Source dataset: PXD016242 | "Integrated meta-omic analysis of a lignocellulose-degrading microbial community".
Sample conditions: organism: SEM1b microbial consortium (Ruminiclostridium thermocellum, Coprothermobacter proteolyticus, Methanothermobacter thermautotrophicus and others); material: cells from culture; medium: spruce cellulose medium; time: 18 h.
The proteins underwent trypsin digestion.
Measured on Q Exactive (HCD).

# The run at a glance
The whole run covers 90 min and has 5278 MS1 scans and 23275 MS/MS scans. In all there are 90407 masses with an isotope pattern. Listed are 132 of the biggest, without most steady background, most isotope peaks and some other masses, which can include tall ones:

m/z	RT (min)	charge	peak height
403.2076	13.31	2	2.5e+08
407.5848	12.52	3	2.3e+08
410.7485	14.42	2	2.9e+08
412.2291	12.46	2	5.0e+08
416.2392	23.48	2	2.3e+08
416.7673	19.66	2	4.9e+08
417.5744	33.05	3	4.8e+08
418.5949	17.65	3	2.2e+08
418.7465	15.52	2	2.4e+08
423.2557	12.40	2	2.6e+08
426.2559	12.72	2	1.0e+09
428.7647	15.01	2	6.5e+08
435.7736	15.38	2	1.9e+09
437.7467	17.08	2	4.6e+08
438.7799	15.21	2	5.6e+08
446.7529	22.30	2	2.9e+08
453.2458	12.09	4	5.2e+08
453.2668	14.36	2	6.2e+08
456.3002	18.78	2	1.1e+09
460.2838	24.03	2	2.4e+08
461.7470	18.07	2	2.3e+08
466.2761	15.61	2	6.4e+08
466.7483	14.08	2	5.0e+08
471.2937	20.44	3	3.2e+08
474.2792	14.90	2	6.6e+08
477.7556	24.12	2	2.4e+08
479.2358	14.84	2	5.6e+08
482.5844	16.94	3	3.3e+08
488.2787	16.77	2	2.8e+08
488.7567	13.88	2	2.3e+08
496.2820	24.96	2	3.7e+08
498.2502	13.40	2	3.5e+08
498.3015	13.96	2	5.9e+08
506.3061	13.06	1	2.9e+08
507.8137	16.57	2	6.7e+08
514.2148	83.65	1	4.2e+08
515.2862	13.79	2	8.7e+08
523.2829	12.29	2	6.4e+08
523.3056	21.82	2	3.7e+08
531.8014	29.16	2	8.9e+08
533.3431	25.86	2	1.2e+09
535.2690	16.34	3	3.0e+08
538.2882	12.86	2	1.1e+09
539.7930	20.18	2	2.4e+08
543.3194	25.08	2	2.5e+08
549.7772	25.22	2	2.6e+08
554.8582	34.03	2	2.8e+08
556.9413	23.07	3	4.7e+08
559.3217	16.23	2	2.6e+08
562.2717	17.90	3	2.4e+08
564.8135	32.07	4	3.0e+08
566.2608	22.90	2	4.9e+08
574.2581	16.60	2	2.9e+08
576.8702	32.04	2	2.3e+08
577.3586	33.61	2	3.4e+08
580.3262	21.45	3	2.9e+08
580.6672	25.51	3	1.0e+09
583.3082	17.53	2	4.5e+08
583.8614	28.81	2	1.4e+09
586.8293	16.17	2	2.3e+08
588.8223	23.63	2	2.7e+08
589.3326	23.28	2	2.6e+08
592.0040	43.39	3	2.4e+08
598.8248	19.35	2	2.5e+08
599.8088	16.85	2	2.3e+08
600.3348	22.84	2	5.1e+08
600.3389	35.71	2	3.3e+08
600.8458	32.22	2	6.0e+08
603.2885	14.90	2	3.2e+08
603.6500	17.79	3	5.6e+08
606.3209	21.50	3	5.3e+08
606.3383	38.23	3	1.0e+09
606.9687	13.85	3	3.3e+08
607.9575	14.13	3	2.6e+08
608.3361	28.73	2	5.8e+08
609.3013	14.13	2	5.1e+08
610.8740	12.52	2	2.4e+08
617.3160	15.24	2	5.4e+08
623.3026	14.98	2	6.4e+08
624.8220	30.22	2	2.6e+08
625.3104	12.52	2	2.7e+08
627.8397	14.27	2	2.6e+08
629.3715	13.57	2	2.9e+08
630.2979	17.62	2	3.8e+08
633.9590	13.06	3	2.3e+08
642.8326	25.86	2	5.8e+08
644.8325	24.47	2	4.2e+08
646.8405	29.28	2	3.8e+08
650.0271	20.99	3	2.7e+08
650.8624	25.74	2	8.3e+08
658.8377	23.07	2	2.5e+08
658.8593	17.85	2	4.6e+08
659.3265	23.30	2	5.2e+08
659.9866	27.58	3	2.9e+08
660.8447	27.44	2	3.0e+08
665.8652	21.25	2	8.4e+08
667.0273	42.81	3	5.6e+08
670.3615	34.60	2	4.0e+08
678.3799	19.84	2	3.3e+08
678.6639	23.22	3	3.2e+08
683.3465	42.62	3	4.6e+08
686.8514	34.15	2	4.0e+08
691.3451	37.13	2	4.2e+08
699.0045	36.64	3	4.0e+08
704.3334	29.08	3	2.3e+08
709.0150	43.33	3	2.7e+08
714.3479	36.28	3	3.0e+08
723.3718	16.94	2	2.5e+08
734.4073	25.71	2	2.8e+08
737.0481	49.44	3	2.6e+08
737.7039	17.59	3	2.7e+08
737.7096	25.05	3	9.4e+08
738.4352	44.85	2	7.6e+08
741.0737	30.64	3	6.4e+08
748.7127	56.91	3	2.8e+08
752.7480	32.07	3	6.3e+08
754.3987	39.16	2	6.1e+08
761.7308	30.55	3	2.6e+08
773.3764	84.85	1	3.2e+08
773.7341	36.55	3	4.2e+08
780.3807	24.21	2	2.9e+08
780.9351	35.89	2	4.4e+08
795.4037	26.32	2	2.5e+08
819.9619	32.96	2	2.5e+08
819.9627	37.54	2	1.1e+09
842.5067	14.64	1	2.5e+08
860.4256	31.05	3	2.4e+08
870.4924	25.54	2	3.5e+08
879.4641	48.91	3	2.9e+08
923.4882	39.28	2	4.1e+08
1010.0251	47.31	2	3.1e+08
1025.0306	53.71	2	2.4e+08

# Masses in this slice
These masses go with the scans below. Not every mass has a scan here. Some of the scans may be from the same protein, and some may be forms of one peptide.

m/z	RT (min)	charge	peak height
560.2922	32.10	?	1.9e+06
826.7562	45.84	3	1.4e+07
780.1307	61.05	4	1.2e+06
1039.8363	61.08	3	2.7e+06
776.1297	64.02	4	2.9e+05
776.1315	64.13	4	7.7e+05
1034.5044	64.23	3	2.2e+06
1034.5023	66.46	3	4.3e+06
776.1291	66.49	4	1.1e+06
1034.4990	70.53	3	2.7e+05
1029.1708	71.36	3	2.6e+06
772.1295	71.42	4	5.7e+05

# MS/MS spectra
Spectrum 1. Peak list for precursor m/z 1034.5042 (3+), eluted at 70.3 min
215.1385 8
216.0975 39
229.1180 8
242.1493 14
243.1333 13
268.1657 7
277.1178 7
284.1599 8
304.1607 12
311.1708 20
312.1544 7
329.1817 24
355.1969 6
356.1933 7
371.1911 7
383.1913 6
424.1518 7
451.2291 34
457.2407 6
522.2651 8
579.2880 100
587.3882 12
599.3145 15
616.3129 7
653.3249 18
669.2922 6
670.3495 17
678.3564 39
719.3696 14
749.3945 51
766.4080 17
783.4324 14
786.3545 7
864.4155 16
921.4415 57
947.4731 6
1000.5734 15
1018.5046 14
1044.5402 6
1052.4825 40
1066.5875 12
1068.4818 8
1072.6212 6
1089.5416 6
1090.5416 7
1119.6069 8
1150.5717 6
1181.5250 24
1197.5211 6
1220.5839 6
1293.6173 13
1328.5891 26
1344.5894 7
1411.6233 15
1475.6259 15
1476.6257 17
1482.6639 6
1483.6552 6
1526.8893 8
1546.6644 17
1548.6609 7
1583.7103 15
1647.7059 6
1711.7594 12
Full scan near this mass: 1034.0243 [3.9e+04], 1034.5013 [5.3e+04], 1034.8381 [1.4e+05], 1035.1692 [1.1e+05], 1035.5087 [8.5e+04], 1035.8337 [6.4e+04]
Assignment: NTLQAAALSTILEQTAM(+15.99)FEMGDAVGAFER
Conf.: good, 95%
Source protein: Methyl-coenzyme M reductase I subunit beta (mcrB, O27236, Methanothermobacter thermautotrophicus)
Labelled peaks:
internal-TL: 215.14
b_2: 216.10
internal-LQ: 242.15
internal-LE: 243.13
internal-FE: 277.12
y_2: 304.16
b_3-18: 311.17
b_3-17: 312.15
b_3: 329.18
internal-LEQ: 371.19
internal-M(+15.99)FE: 424.15
y_3: 451.23
b_4: 457.24
y_4: 522.27
y_5: 579.29
b_6: 599.31
b_7-17: 653.32
b_7: 670.35
y_6: 678.36
y_7: 749.39
b_8-17: 766.41
b_8: 783.43
y_8: 864.42
y_9: 921.44
y_10: 1052.48
b_11-18: 1066.59
y_11: 1181.53
y_12: 1328.59
y_13-64: 1411.62
y_13: 1475.63
y_13 M+1: 1476.63
y_14-64: 1482.66
y_14-64 M+1: 1483.66
y_14: 1546.66
y_15-64: 1583.71
y_15: 1647.71

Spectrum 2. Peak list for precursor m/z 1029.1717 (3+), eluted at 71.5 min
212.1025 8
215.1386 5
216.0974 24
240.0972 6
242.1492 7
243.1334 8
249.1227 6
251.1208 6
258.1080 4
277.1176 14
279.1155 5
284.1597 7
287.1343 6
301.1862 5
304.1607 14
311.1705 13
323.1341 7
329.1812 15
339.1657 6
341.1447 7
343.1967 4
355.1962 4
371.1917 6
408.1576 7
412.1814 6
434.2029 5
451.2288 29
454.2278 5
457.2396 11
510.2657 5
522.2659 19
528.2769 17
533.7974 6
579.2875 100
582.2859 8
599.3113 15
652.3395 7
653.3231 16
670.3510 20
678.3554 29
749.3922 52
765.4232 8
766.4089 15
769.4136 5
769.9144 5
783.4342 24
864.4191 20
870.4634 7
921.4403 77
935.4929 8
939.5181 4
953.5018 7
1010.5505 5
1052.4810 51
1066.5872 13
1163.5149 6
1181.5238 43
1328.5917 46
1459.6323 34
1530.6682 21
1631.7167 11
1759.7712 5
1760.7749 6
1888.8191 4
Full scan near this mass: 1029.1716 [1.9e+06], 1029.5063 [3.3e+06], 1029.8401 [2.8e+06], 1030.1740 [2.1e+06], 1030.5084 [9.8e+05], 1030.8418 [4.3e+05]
Relative to scan 1, this peptide measures about 16.00 Da lighter. The peaks in common include scan 1's y_5, y_6, y_7, y_8, y_9, y_10, y_11 and y_12. Shifted by that mass: that scan's y_13 to 1459.63, y_14 to 1530.67, y_15 to 1631.72.
Assignment: NTLQAAALSTILEQTAMFEMGDAVGAFER
Conf.: firm, 99%
Source protein: Methyl-coenzyme M reductase I subunit beta (mcrB, O27236, Methanothermobacter thermautotrophicus)
Labelled peaks:
internal-TL: 215.14
b_2: 216.10
internal-EQ-18: 240.10
internal-LQ: 242.15
internal-LE: 243.13
internal-FE-28: 249.12
internal-MF-28: 251.12
internal-EQ: 258.11
internal-FE: 277.12
internal-MF: 279.12
y_2-17: 287.13
a_3: 301.19
y_2: 304.16
b_3-18: 311.17
b_3: 329.18
internal-TLQ: 343.20
internal-LEQ: 371.19
internal-MFE: 408.16
y_3-17: 434.20
y_3: 451.23
b_4: 457.24
b_5-18: 510.27
y_4: 522.27
b_5: 528.28
y_5: 579.29
b_6-17: 582.29
b_6: 599.31
b_7-18: 652.34
b_7-17: 653.32
b_7: 670.35
y_6: 678.36
y_7: 749.39
b_8-18: 765.42
b_8-17: 766.41
b_8: 783.43
y_8: 864.42
b_9: 870.46
y_9: 921.44
b_10-18: 953.50
y_10: 1052.48
b_11-18: 1066.59
y_11-18: 1163.51
y_11: 1181.52
y_12: 1328.59
y_13: 1459.63
y_14: 1530.67
y_15: 1631.72
y_16: 1759.77
y_16 M+1: 1760.77
y_17: 1888.82

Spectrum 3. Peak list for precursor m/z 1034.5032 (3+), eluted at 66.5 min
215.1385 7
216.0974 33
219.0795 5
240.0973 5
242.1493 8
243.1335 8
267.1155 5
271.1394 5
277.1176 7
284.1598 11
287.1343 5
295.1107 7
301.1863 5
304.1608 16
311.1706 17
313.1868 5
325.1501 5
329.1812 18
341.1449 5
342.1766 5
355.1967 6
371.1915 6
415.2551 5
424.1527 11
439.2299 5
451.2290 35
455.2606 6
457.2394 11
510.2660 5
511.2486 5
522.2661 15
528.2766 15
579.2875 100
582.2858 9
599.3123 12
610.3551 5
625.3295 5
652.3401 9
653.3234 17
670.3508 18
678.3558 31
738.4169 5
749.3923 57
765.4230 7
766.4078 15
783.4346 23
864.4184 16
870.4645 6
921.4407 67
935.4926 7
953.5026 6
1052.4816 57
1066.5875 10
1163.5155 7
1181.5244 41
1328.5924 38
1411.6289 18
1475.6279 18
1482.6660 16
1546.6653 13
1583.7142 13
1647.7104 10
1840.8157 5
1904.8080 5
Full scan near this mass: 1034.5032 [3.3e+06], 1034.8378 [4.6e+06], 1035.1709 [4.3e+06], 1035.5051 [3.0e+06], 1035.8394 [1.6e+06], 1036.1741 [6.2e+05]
Same precursor as scan 1, but 4 min earlier. The peaks in common include scan 1's y_8, y_9, y_10, y_11, y_12, y_13, y_14 and y_15.
Assignment: NTLQAAALSTILEQTAM(+15.99)FEMGDAVGAFER
Conf.: firm, 99%
Source protein: Methyl-coenzyme M reductase I subunit beta (mcrB, O27236, Methanothermobacter thermautotrophicus)
Labelled peaks:
internal-TL: 215.14
b_2: 216.10
internal-AM(+15.99): 219.08
internal-LQ: 242.15
internal-LE: 243.13
internal-M(+15.99)F-28: 267.12
internal-QAA: 271.14
internal-FE: 277.12
y_2-17: 287.13
internal-M(+15.99)F: 295.11
a_3: 301.19
y_2: 304.16
b_3-18: 311.17
internal-LQA: 313.19
b_3: 329.18
internal-QAAA: 342.18
internal-LEQ: 371.19
internal-LSTI: 415.26
internal-M(+15.99)FE: 424.15
b_4-18: 439.23
y_3: 451.23
b_4: 457.24
b_5-18: 510.27
b_5-17: 511.25
y_4: 522.27
b_5: 528.28
y_5: 579.29
b_6-17: 582.29
b_6: 599.31
b_7-18: 652.34
b_7-17: 653.32
b_7: 670.35
y_6: 678.36
y_7: 749.39
b_8-18: 765.42
b_8-17: 766.41
b_8: 783.43
y_8: 864.42
b_9: 870.46
y_9: 921.44
b_10-18: 953.50
y_10: 1052.48
b_11-18: 1066.59
y_11-18: 1163.52
y_11: 1181.52
y_12: 1328.59
y_13-64: 1411.63
y_13: 1475.63
y_14-64: 1482.67
y_14: 1546.67
y_15-64: 1583.71
y_15: 1647.71
y_17-64: 1840.82
y_17: 1904.81

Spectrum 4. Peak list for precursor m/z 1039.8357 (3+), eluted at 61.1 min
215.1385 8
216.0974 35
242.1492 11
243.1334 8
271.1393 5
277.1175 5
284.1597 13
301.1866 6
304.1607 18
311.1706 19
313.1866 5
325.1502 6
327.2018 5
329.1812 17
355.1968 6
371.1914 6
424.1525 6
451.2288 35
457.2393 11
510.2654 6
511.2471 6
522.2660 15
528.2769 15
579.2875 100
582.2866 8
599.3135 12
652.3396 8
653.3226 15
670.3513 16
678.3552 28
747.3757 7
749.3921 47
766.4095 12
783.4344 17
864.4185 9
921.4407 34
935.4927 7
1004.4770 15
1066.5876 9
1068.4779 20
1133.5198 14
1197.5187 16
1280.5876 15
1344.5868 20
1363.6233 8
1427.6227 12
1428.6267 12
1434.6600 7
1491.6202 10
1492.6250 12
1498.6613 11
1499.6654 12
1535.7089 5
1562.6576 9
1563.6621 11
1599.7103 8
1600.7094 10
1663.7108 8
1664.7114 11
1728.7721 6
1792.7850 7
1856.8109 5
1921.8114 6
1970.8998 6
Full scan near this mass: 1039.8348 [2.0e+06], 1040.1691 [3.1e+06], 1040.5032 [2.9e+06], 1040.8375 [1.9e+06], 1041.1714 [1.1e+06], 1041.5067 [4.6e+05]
Relative to scan 1, the neutral mass is about 15.99 Da heavier. Shared peaks include scan 1's y_2, y_3, y_4, y_5, y_6, y_7, y_8 and y_9. Moved by the same mass: that scan's y_10 to 1068.48, y_11 to 1197.52, y_12 to 1344.59, y_13 to 1491.62, y_14 to 1562.66.
Assignment: NTLQAAALSTILEQTAM(+15.99)FEM(+15.99)GDAVGAFER
Conf.: firm, 99%
Source protein: Methyl-coenzyme M reductase I subunit beta (mcrB, O27236, Methanothermobacter thermautotrophicus)
Labelled peaks:
internal-TL: 215.14
b_2: 216.10
internal-LQ: 242.15
internal-LE: 243.13
internal-QAA: 271.14
internal-FE: 277.12
a_3: 301.19
y_2: 304.16
b_3-18: 311.17
internal-LQA: 313.19
internal-AAAL: 327.20
b_3: 329.18
internal-LEQ: 371.19
internal-M(+15.99)FE: 424.15
y_3: 451.23
b_4: 457.24
b_5-18: 510.27
b_5-17: 511.25
y_4: 522.27
b_5: 528.28
y_5: 579.29
b_6-17: 582.29
b_6: 599.31
b_7-18: 652.34
b_7-17: 653.32
b_7: 670.35
y_6: 678.36
y_7: 749.39
b_8-17: 766.41
b_8: 783.43
y_8: 864.42
y_9: 921.44
y_10-64: 1004.48
b_11-18: 1066.59
y_10: 1068.48
y_11-64: 1133.52
y_11: 1197.52
y_12-64: 1280.59
y_12: 1344.59
y_13-64: 1427.62
y_13-64 M+1: 1428.63
y_13: 1491.62
y_13 M+1: 1492.63
y_14-64: 1498.66
y_14-64 M+1: 1499.67
y_14: 1562.66
y_14 M+1: 1563.66
y_15-64: 1599.71
y_15-64 M+1: 1600.71
y_15: 1663.71
y_15 M+1: 1664.71
y_17-64: 1856.81

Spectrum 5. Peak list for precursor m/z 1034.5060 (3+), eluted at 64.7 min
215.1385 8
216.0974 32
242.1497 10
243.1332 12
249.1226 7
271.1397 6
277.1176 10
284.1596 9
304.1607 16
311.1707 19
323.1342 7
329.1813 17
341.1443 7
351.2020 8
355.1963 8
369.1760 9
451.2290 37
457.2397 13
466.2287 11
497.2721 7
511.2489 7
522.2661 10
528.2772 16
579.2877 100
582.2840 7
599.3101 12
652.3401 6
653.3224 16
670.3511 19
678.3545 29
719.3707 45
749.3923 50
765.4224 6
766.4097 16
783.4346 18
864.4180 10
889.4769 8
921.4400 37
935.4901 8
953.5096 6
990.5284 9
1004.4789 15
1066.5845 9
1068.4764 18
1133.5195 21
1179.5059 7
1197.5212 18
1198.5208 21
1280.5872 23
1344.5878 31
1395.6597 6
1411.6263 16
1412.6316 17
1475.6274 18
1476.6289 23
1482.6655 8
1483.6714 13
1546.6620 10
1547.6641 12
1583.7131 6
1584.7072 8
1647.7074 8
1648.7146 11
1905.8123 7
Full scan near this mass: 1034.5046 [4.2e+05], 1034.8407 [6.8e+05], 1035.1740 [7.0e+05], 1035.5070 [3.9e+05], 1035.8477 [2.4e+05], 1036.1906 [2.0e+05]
The same precursor as scan 1, but 6 min earlier. A modification may sit on another residue here, which would move the fragments between the two sites. The peaks in common include that scan's y_5, y_6, y_7, y_8, y_9, y_13, y_14 and y_15.
Assignment: NTLQAAALSTILEQTAMFEM(+15.99)GDAVGAFER
Conf.: firm, 99%
Source protein: Methyl-coenzyme M reductase I subunit beta (mcrB, O27236, Methanothermobacter thermautotrophicus)
Labelled peaks:
internal-TL: 215.14
b_2: 216.10
internal-LQ: 242.15
internal-LE: 243.13
internal-FE-28: 249.12
internal-QAA: 271.14
internal-FE: 277.12
y_2: 304.16
b_3-18: 311.17
b_3: 329.18
y_3: 451.23
b_4: 457.24
b_5-17: 511.25
y_4: 522.27
b_5: 528.28
y_5: 579.29
b_6-17: 582.28
b_6: 599.31
b_7-18: 652.34
b_7-17: 653.32
b_7: 670.35
y_6: 678.35
y_7: 749.39
b_8-18: 765.42
b_8-17: 766.41
b_8: 783.43
y_8: 864.42
y_9: 921.44
b_10-18: 953.51
y_10-64: 1004.48
b_11-18: 1066.58
y_10: 1068.48
y_11-64: 1133.52
y_11-18: 1179.51
y_11: 1197.52
y_11 M+1: 1198.52
y_12-64: 1280.59
y_12: 1344.59
y_13-64: 1411.63
y_13-64 M+1: 1412.63
y_13: 1475.63
y_13 M+1: 1476.63
y_14-64: 1482.67
y_14-64 M+1: 1483.67
y_14: 1546.66
y_14 M+1: 1547.66
y_15-64: 1583.71
y_15-64 M+1: 1584.71
y_15: 1647.71
y_15 M+1: 1648.71

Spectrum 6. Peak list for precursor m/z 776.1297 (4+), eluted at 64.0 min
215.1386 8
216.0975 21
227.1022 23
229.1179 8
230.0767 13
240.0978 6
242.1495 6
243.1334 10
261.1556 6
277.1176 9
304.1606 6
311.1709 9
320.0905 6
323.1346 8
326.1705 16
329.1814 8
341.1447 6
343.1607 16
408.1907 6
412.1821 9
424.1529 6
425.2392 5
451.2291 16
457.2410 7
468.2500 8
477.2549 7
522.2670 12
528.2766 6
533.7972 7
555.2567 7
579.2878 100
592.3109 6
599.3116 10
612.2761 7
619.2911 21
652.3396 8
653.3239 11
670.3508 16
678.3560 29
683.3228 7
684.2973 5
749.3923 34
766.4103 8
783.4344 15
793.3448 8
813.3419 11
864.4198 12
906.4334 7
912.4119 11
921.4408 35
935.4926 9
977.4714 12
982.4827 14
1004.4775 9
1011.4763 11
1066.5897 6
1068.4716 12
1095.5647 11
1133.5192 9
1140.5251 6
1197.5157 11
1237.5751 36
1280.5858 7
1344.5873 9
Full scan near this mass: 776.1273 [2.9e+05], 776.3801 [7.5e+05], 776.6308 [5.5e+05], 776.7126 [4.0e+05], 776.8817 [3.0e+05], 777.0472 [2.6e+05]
The same neutral mass as scan 1, in a different charge state, but 6 min earlier. A modification may sit on another residue here, which would move the fragments between the two sites. Recurring here: scan 1's y_2, y_3, y_4, y_5, y_6, y_7, y_8 and y_9.
Assignment: NTLQAAALSTILEQTAMFEM(+15.99)GDAVGAFER
Conf.: firm, 99%
Source protein: Methyl-coenzyme M reductase I subunit beta (mcrB, O27236, Methanothermobacter thermautotrophicus)
Labelled peaks:
internal-TL: 215.14
b_2: 216.10
internal-LQ: 242.15
internal-LE: 243.13
internal-FE: 277.12
y_2: 304.16
b_3-18: 311.17
internal-M(+15.99)GD: 320.09
b_3: 329.18
internal-GDAV: 343.16
internal-FEM(+15.99): 424.15
y_3: 451.23
b_4: 457.24
y_4: 522.27
b_5: 528.28
y_5: 579.29
b_6: 599.31
b_7-18: 652.34
b_7-17: 653.32
b_7: 670.35
y_6: 678.36
y_7: 749.39
b_8-17: 766.41
b_8: 783.43
y_8: 864.42
y_9: 921.44
y_10-64: 1004.48
b_11-18: 1066.59
y_10: 1068.47
y_11-64: 1133.52
y_11: 1197.52
y_12-64: 1280.59
y_12: 1344.59

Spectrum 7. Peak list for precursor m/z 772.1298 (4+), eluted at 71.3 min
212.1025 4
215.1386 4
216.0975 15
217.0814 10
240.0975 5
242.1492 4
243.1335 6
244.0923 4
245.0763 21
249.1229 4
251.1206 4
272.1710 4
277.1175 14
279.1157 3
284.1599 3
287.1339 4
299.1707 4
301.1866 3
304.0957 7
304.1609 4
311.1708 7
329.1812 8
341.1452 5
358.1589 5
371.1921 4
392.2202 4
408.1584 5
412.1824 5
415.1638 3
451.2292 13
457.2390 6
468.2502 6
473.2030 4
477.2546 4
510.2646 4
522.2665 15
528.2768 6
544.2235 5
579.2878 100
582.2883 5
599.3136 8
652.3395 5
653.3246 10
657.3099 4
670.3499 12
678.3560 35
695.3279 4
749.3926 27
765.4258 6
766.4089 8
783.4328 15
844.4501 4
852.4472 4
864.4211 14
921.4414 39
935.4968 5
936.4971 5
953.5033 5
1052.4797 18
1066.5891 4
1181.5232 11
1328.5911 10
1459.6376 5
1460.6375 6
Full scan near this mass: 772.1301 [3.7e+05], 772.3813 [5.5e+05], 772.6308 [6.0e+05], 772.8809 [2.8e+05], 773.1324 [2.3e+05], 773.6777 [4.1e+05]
The same neutral mass as scan 2, in a different charge state and at about the same time. The peaks in common include that scan's y_6, y_7, y_8, y_9, y_10, y_11, y_12 and y_13.
Assignment: NTLQAAALSTILEQTAMFEMGDAVGAFER
Conf.: firm, 99%
Source protein: Methyl-coenzyme M reductase I subunit beta (mcrB, O27236, Methanothermobacter thermautotrophicus)
Labelled peaks:
internal-TL: 215.14
b_2: 216.10
internal-LQ: 242.15
internal-LE: 243.13
internal-GDA: 244.09
internal-FE-28: 249.12
internal-MF-28: 251.12
internal-FE: 277.12
internal-MF: 279.12
y_2-17: 287.13
internal-AVGA: 299.17
a_3: 301.19
internal-MGD: 304.10
y_2: 304.16
b_3-18: 311.17
b_3: 329.18
internal-LEQ: 371.19
internal-MFE: 408.16
y_3: 451.23
b_4: 457.24
b_5-18: 510.26
y_4: 522.27
b_5: 528.28
y_5: 579.29
b_6-17: 582.29
b_6: 599.31
b_7-18: 652.34
b_7-17: 653.32
b_7: 670.35
y_6: 678.36
y_7: 749.39
b_8-18: 765.43
b_8-17: 766.41
b_8: 783.43
y_8: 864.42
y_9: 921.44
b_10-18: 953.50
y_10: 1052.48
b_11-18: 1066.59
y_11: 1181.52
y_12: 1328.59
y_13: 1459.64
y_13 M+1: 1460.64

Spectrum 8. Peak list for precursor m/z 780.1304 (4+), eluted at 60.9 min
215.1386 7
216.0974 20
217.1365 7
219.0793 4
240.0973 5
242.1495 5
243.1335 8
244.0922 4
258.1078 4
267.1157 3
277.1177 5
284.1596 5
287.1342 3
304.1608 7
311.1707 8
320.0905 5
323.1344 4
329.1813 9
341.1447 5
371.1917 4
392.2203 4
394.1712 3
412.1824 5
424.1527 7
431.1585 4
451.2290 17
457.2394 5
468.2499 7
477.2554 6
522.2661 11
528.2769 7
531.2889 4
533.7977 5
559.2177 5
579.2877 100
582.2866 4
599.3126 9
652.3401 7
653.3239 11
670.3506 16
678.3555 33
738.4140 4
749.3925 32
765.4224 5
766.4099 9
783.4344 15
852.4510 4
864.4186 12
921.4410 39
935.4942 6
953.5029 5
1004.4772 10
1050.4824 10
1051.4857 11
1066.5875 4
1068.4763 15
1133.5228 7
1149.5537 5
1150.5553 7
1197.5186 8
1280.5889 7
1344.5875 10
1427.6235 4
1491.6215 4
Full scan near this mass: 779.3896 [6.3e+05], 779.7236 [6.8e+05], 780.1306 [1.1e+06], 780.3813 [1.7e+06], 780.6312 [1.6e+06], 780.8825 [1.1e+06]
Same neutral mass as scan 4, at another charge and at about the same time. Shared peaks include scan 4's y_6, y_7, y_8, y_9, y_10, y_11, y_12 and y_13.
Assignment: NTLQAAALSTILEQTAM(+15.99)FEM(+15.99)GDAVGAFER
Conf.: firm, 99%
Source protein: Methyl-coenzyme M reductase I subunit beta (mcrB, O27236, Methanothermobacter thermautotrophicus)
Labelled peaks:
internal-TL: 215.14
b_2: 216.10
internal-AM(+15.99): 219.08
internal-EQ-18: 240.10
internal-LQ: 242.15
internal-LE: 243.13
internal-GDA: 244.09
internal-EQ: 258.11
internal-FE: 277.12
y_2-17: 287.13
y_2: 304.16
b_3-18: 311.17
internal-M(+15.99)GD: 320.09
b_3: 329.18
internal-LEQ: 371.19
internal-M(+15.99)FE: 424.15
y_3: 451.23
b_4: 457.24
y_4: 522.27
b_5: 528.28
y_5: 579.29
b_6-17: 582.29
b_6: 599.31
b_7-18: 652.34
b_7-17: 653.32
b_7: 670.35
y_6: 678.36
y_7: 749.39
b_8-18: 765.42
b_8-17: 766.41
b_8: 783.43
b_9-18: 852.45
y_8: 864.42
y_9: 921.44
b_10-18: 953.50
y_10-64: 1004.48
b_11-18: 1066.59
y_10: 1068.48
y_11-64: 1133.52
y_11: 1197.52
y_12-64: 1280.59
y_12: 1344.59
y_13-64: 1427.62
y_13: 1491.62

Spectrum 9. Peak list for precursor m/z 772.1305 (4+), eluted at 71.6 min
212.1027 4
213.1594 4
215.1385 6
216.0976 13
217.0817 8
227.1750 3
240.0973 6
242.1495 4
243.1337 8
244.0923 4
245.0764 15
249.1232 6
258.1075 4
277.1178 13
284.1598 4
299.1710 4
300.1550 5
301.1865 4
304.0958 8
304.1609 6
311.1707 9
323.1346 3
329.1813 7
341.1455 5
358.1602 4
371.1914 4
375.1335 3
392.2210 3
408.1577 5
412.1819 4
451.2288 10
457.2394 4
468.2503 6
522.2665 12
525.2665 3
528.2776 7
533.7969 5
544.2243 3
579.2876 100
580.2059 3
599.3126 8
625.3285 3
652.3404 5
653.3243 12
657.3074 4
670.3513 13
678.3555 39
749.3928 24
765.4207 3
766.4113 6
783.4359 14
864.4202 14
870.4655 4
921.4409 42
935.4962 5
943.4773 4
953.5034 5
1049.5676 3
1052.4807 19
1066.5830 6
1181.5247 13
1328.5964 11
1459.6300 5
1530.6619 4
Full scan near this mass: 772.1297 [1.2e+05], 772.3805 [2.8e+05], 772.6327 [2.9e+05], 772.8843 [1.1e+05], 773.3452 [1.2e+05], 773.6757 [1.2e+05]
Same neutral mass as scan 2, at another charge and at about the same time. Recurring here: scan 2's y_7, y_8, y_9, y_10, y_11, y_12, y_13 and y_14.
Assignment: NTLQAAALSTILEQTAMFEMGDAVGAFER
Conf.: firm, 99%
Source protein: Methyl-coenzyme M reductase I subunit beta (mcrB, O27236, Methanothermobacter thermautotrophicus)
Labelled peaks:
internal-TL: 215.14
b_2: 216.10
internal-IL: 227.18
internal-EQ-18: 240.10
internal-LQ: 242.15
internal-LE: 243.13
internal-GDA: 244.09
internal-FE-28: 249.12
internal-EQ: 258.11
internal-FE: 277.12
internal-AVGA: 299.17
a_3: 301.19
internal-MGD: 304.10
y_2: 304.16
b_3-18: 311.17
b_3: 329.18
internal-LEQ: 371.19
internal-MGDA: 375.13
internal-MFE: 408.16
y_3: 451.23
b_4: 457.24
y_4: 522.27
b_5: 528.28
y_5: 579.29
b_6: 599.31
b_7-18: 652.34
b_7-17: 653.32
b_7: 670.35
y_6: 678.36
y_7: 749.39
b_8-18: 765.42
b_8-17: 766.41
b_8: 783.44
y_8: 864.42
b_9: 870.47
y_9: 921.44
b_10-18: 953.50
y_10: 1052.48
b_11-18: 1066.58
y_11: 1181.52
y_12: 1328.60
y_13: 1459.63
y_14: 1530.66

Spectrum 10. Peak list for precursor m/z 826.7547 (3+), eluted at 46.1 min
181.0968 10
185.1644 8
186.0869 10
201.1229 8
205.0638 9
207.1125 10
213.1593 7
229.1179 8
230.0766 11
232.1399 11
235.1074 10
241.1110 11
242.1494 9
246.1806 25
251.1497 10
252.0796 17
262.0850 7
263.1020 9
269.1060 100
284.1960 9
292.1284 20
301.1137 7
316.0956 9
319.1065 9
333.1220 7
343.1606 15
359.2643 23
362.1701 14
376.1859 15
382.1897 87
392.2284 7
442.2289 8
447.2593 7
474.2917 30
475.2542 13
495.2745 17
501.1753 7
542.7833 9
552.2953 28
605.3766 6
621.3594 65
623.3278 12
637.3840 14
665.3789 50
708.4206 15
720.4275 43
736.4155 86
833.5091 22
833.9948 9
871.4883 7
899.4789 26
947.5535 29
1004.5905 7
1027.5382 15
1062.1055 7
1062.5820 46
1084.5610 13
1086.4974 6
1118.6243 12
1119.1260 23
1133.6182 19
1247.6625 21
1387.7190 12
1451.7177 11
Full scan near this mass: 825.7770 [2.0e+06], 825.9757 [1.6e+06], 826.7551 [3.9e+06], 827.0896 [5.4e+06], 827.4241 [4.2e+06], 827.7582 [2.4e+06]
Assignment: MHLLGLAYQGM(+15.99)NADNLVFDLVK
Conf.: firm, 99%
Source protein: Methyl-coenzyme M reductase I subunit beta (mcrB, O27236, Methanothermobacter thermautotrophicus)
Labelled peaks:
internal-LV-28: 185.16
internal-QG: 186.09
internal-DL-28: 201.12
internal-GM(+15.99): 205.06
internal-AY-28: 207.11
internal-LV: 213.16
internal-DL: 229.12
internal-DN: 230.08
internal-AY: 235.11
a_2: 241.11
internal-GLA: 242.15
y_2: 246.18
internal-HL: 251.15
internal-M(+15.99)N: 262.09
internal-FD: 263.10
b_2: 269.11
internal-LLG: 284.20
internal-YQ: 292.13
internal-NAD: 301.11
internal-GM(+15.99)N: 319.11
internal-QGM(+15.99): 333.12
internal-DNL: 343.16
y_3: 359.26
internal-VFD: 362.17
internal-FDL: 376.19
b_3: 382.19
internal-DNLV: 442.23
y_4: 474.29
internal-LVFD: 475.25
b_4: 495.27
b_10(2+): 542.78
b_5: 552.30
y_5: 621.36
a_6: 637.38
b_6: 665.38
a_7: 708.42
y_6: 720.43
b_7: 736.42
y_7: 833.51
a_8: 871.49
b_8: 899.48
y_8: 947.55
b_9: 1027.54
y_9: 1062.58
b_10: 1084.56
y_10: 1133.62
y_11: 1247.66
y_13-64: 1387.72
y_13: 1451.72

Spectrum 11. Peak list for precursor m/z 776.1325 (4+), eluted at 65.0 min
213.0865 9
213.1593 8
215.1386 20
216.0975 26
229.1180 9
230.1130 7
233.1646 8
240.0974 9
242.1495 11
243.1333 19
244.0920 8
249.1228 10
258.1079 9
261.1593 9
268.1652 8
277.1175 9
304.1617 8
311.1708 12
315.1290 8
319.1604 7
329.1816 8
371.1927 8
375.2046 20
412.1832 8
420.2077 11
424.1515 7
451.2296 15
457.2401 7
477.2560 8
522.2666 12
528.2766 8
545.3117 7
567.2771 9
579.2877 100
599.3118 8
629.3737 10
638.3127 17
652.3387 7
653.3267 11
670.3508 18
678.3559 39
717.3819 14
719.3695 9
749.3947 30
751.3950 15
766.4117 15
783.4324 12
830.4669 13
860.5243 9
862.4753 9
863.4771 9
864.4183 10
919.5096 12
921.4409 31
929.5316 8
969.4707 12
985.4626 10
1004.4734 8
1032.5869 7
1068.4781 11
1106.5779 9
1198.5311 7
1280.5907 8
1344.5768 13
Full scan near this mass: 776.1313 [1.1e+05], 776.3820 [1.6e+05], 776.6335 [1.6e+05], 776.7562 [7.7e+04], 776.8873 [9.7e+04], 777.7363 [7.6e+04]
Same neutral mass as scan 5, at another charge and at about the same time. Recurring here: scan 5's y_4, y_5, y_6, y_7, y_8, y_9, y_10 and y_12.
Assignment: NTLQAAALSTILEQTAMFEM(+15.99)GDAVGAFER
Conf.: firm, 98%
Source protein: Methyl-coenzyme M reductase I subunit beta (mcrB, O27236, Methanothermobacter thermautotrophicus)
Labelled peaks:
internal-TL: 215.14
b_2: 216.10
internal-QT: 230.11
internal-EQ-18: 240.10
internal-LQ: 242.15
internal-LE: 243.13
internal-GDA: 244.09
internal-FE-28: 249.12
internal-EQ: 258.11
internal-FE: 277.12
y_2: 304.16
b_3-18: 311.17
b_3: 329.18
internal-LEQ: 371.19
internal-VGAF: 375.20
internal-FEM(+15.99): 424.15
y_3: 451.23
b_4: 457.24
y_4: 522.27
b_5: 528.28
y_5: 579.29
b_6: 599.31
b_7-18: 652.34
b_7-17: 653.33
b_7: 670.35
y_6: 678.36
y_7: 749.39
b_8-17: 766.41
b_8: 783.43
y_8: 864.42
y_9: 921.44
y_10-64: 1004.47
y_10: 1068.48
y_12-64: 1280.59
y_12: 1344.58

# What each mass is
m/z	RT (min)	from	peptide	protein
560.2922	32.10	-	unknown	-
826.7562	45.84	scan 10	MHLLGLAYQGM(+15.99)NADNLVFDLVK	mcrB
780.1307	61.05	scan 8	NTLQAAALSTILEQTAM(+15.99)FEM(+15.99)GDAVGAFER	mcrB
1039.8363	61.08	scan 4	NTLQAAALSTILEQTAM(+15.99)FEM(+15.99)GDAVGAFER	mcrB
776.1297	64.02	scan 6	NTLQAAALSTILEQTAMFEM(+15.99)GDAVGAFER	mcrB
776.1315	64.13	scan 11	NTLQAAALSTILEQTAMFEM(+15.99)GDAVGAFER	mcrB
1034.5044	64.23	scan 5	NTLQAAALSTILEQTAMFEM(+15.99)GDAVGAFER	mcrB
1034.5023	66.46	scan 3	NTLQAAALSTILEQTAM(+15.99)FEMGDAVGAFER	mcrB
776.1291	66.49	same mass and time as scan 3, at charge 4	NTLQAAALSTILEQTAM(+15.99)FEMGDAVGAFER	mcrB
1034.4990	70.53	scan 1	NTLQAAALSTILEQTAM(+15.99)FEMGDAVGAFER	mcrB
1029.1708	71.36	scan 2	NTLQAAALSTILEQTAMFEMGDAVGAFER	mcrB
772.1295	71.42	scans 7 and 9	NTLQAAALSTILEQTAMFEMGDAVGAFER	mcrB

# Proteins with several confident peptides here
- Scans 1, 2, 3, 4, 5, 6, 7, 8, 9, 10 and 11: 2 peptides of Methyl-coenzyme M reductase I subunit beta (mcrB, O27236, Methanothermobacter thermautotrophicus). These scans cover residues 207-257 of its 443 residues.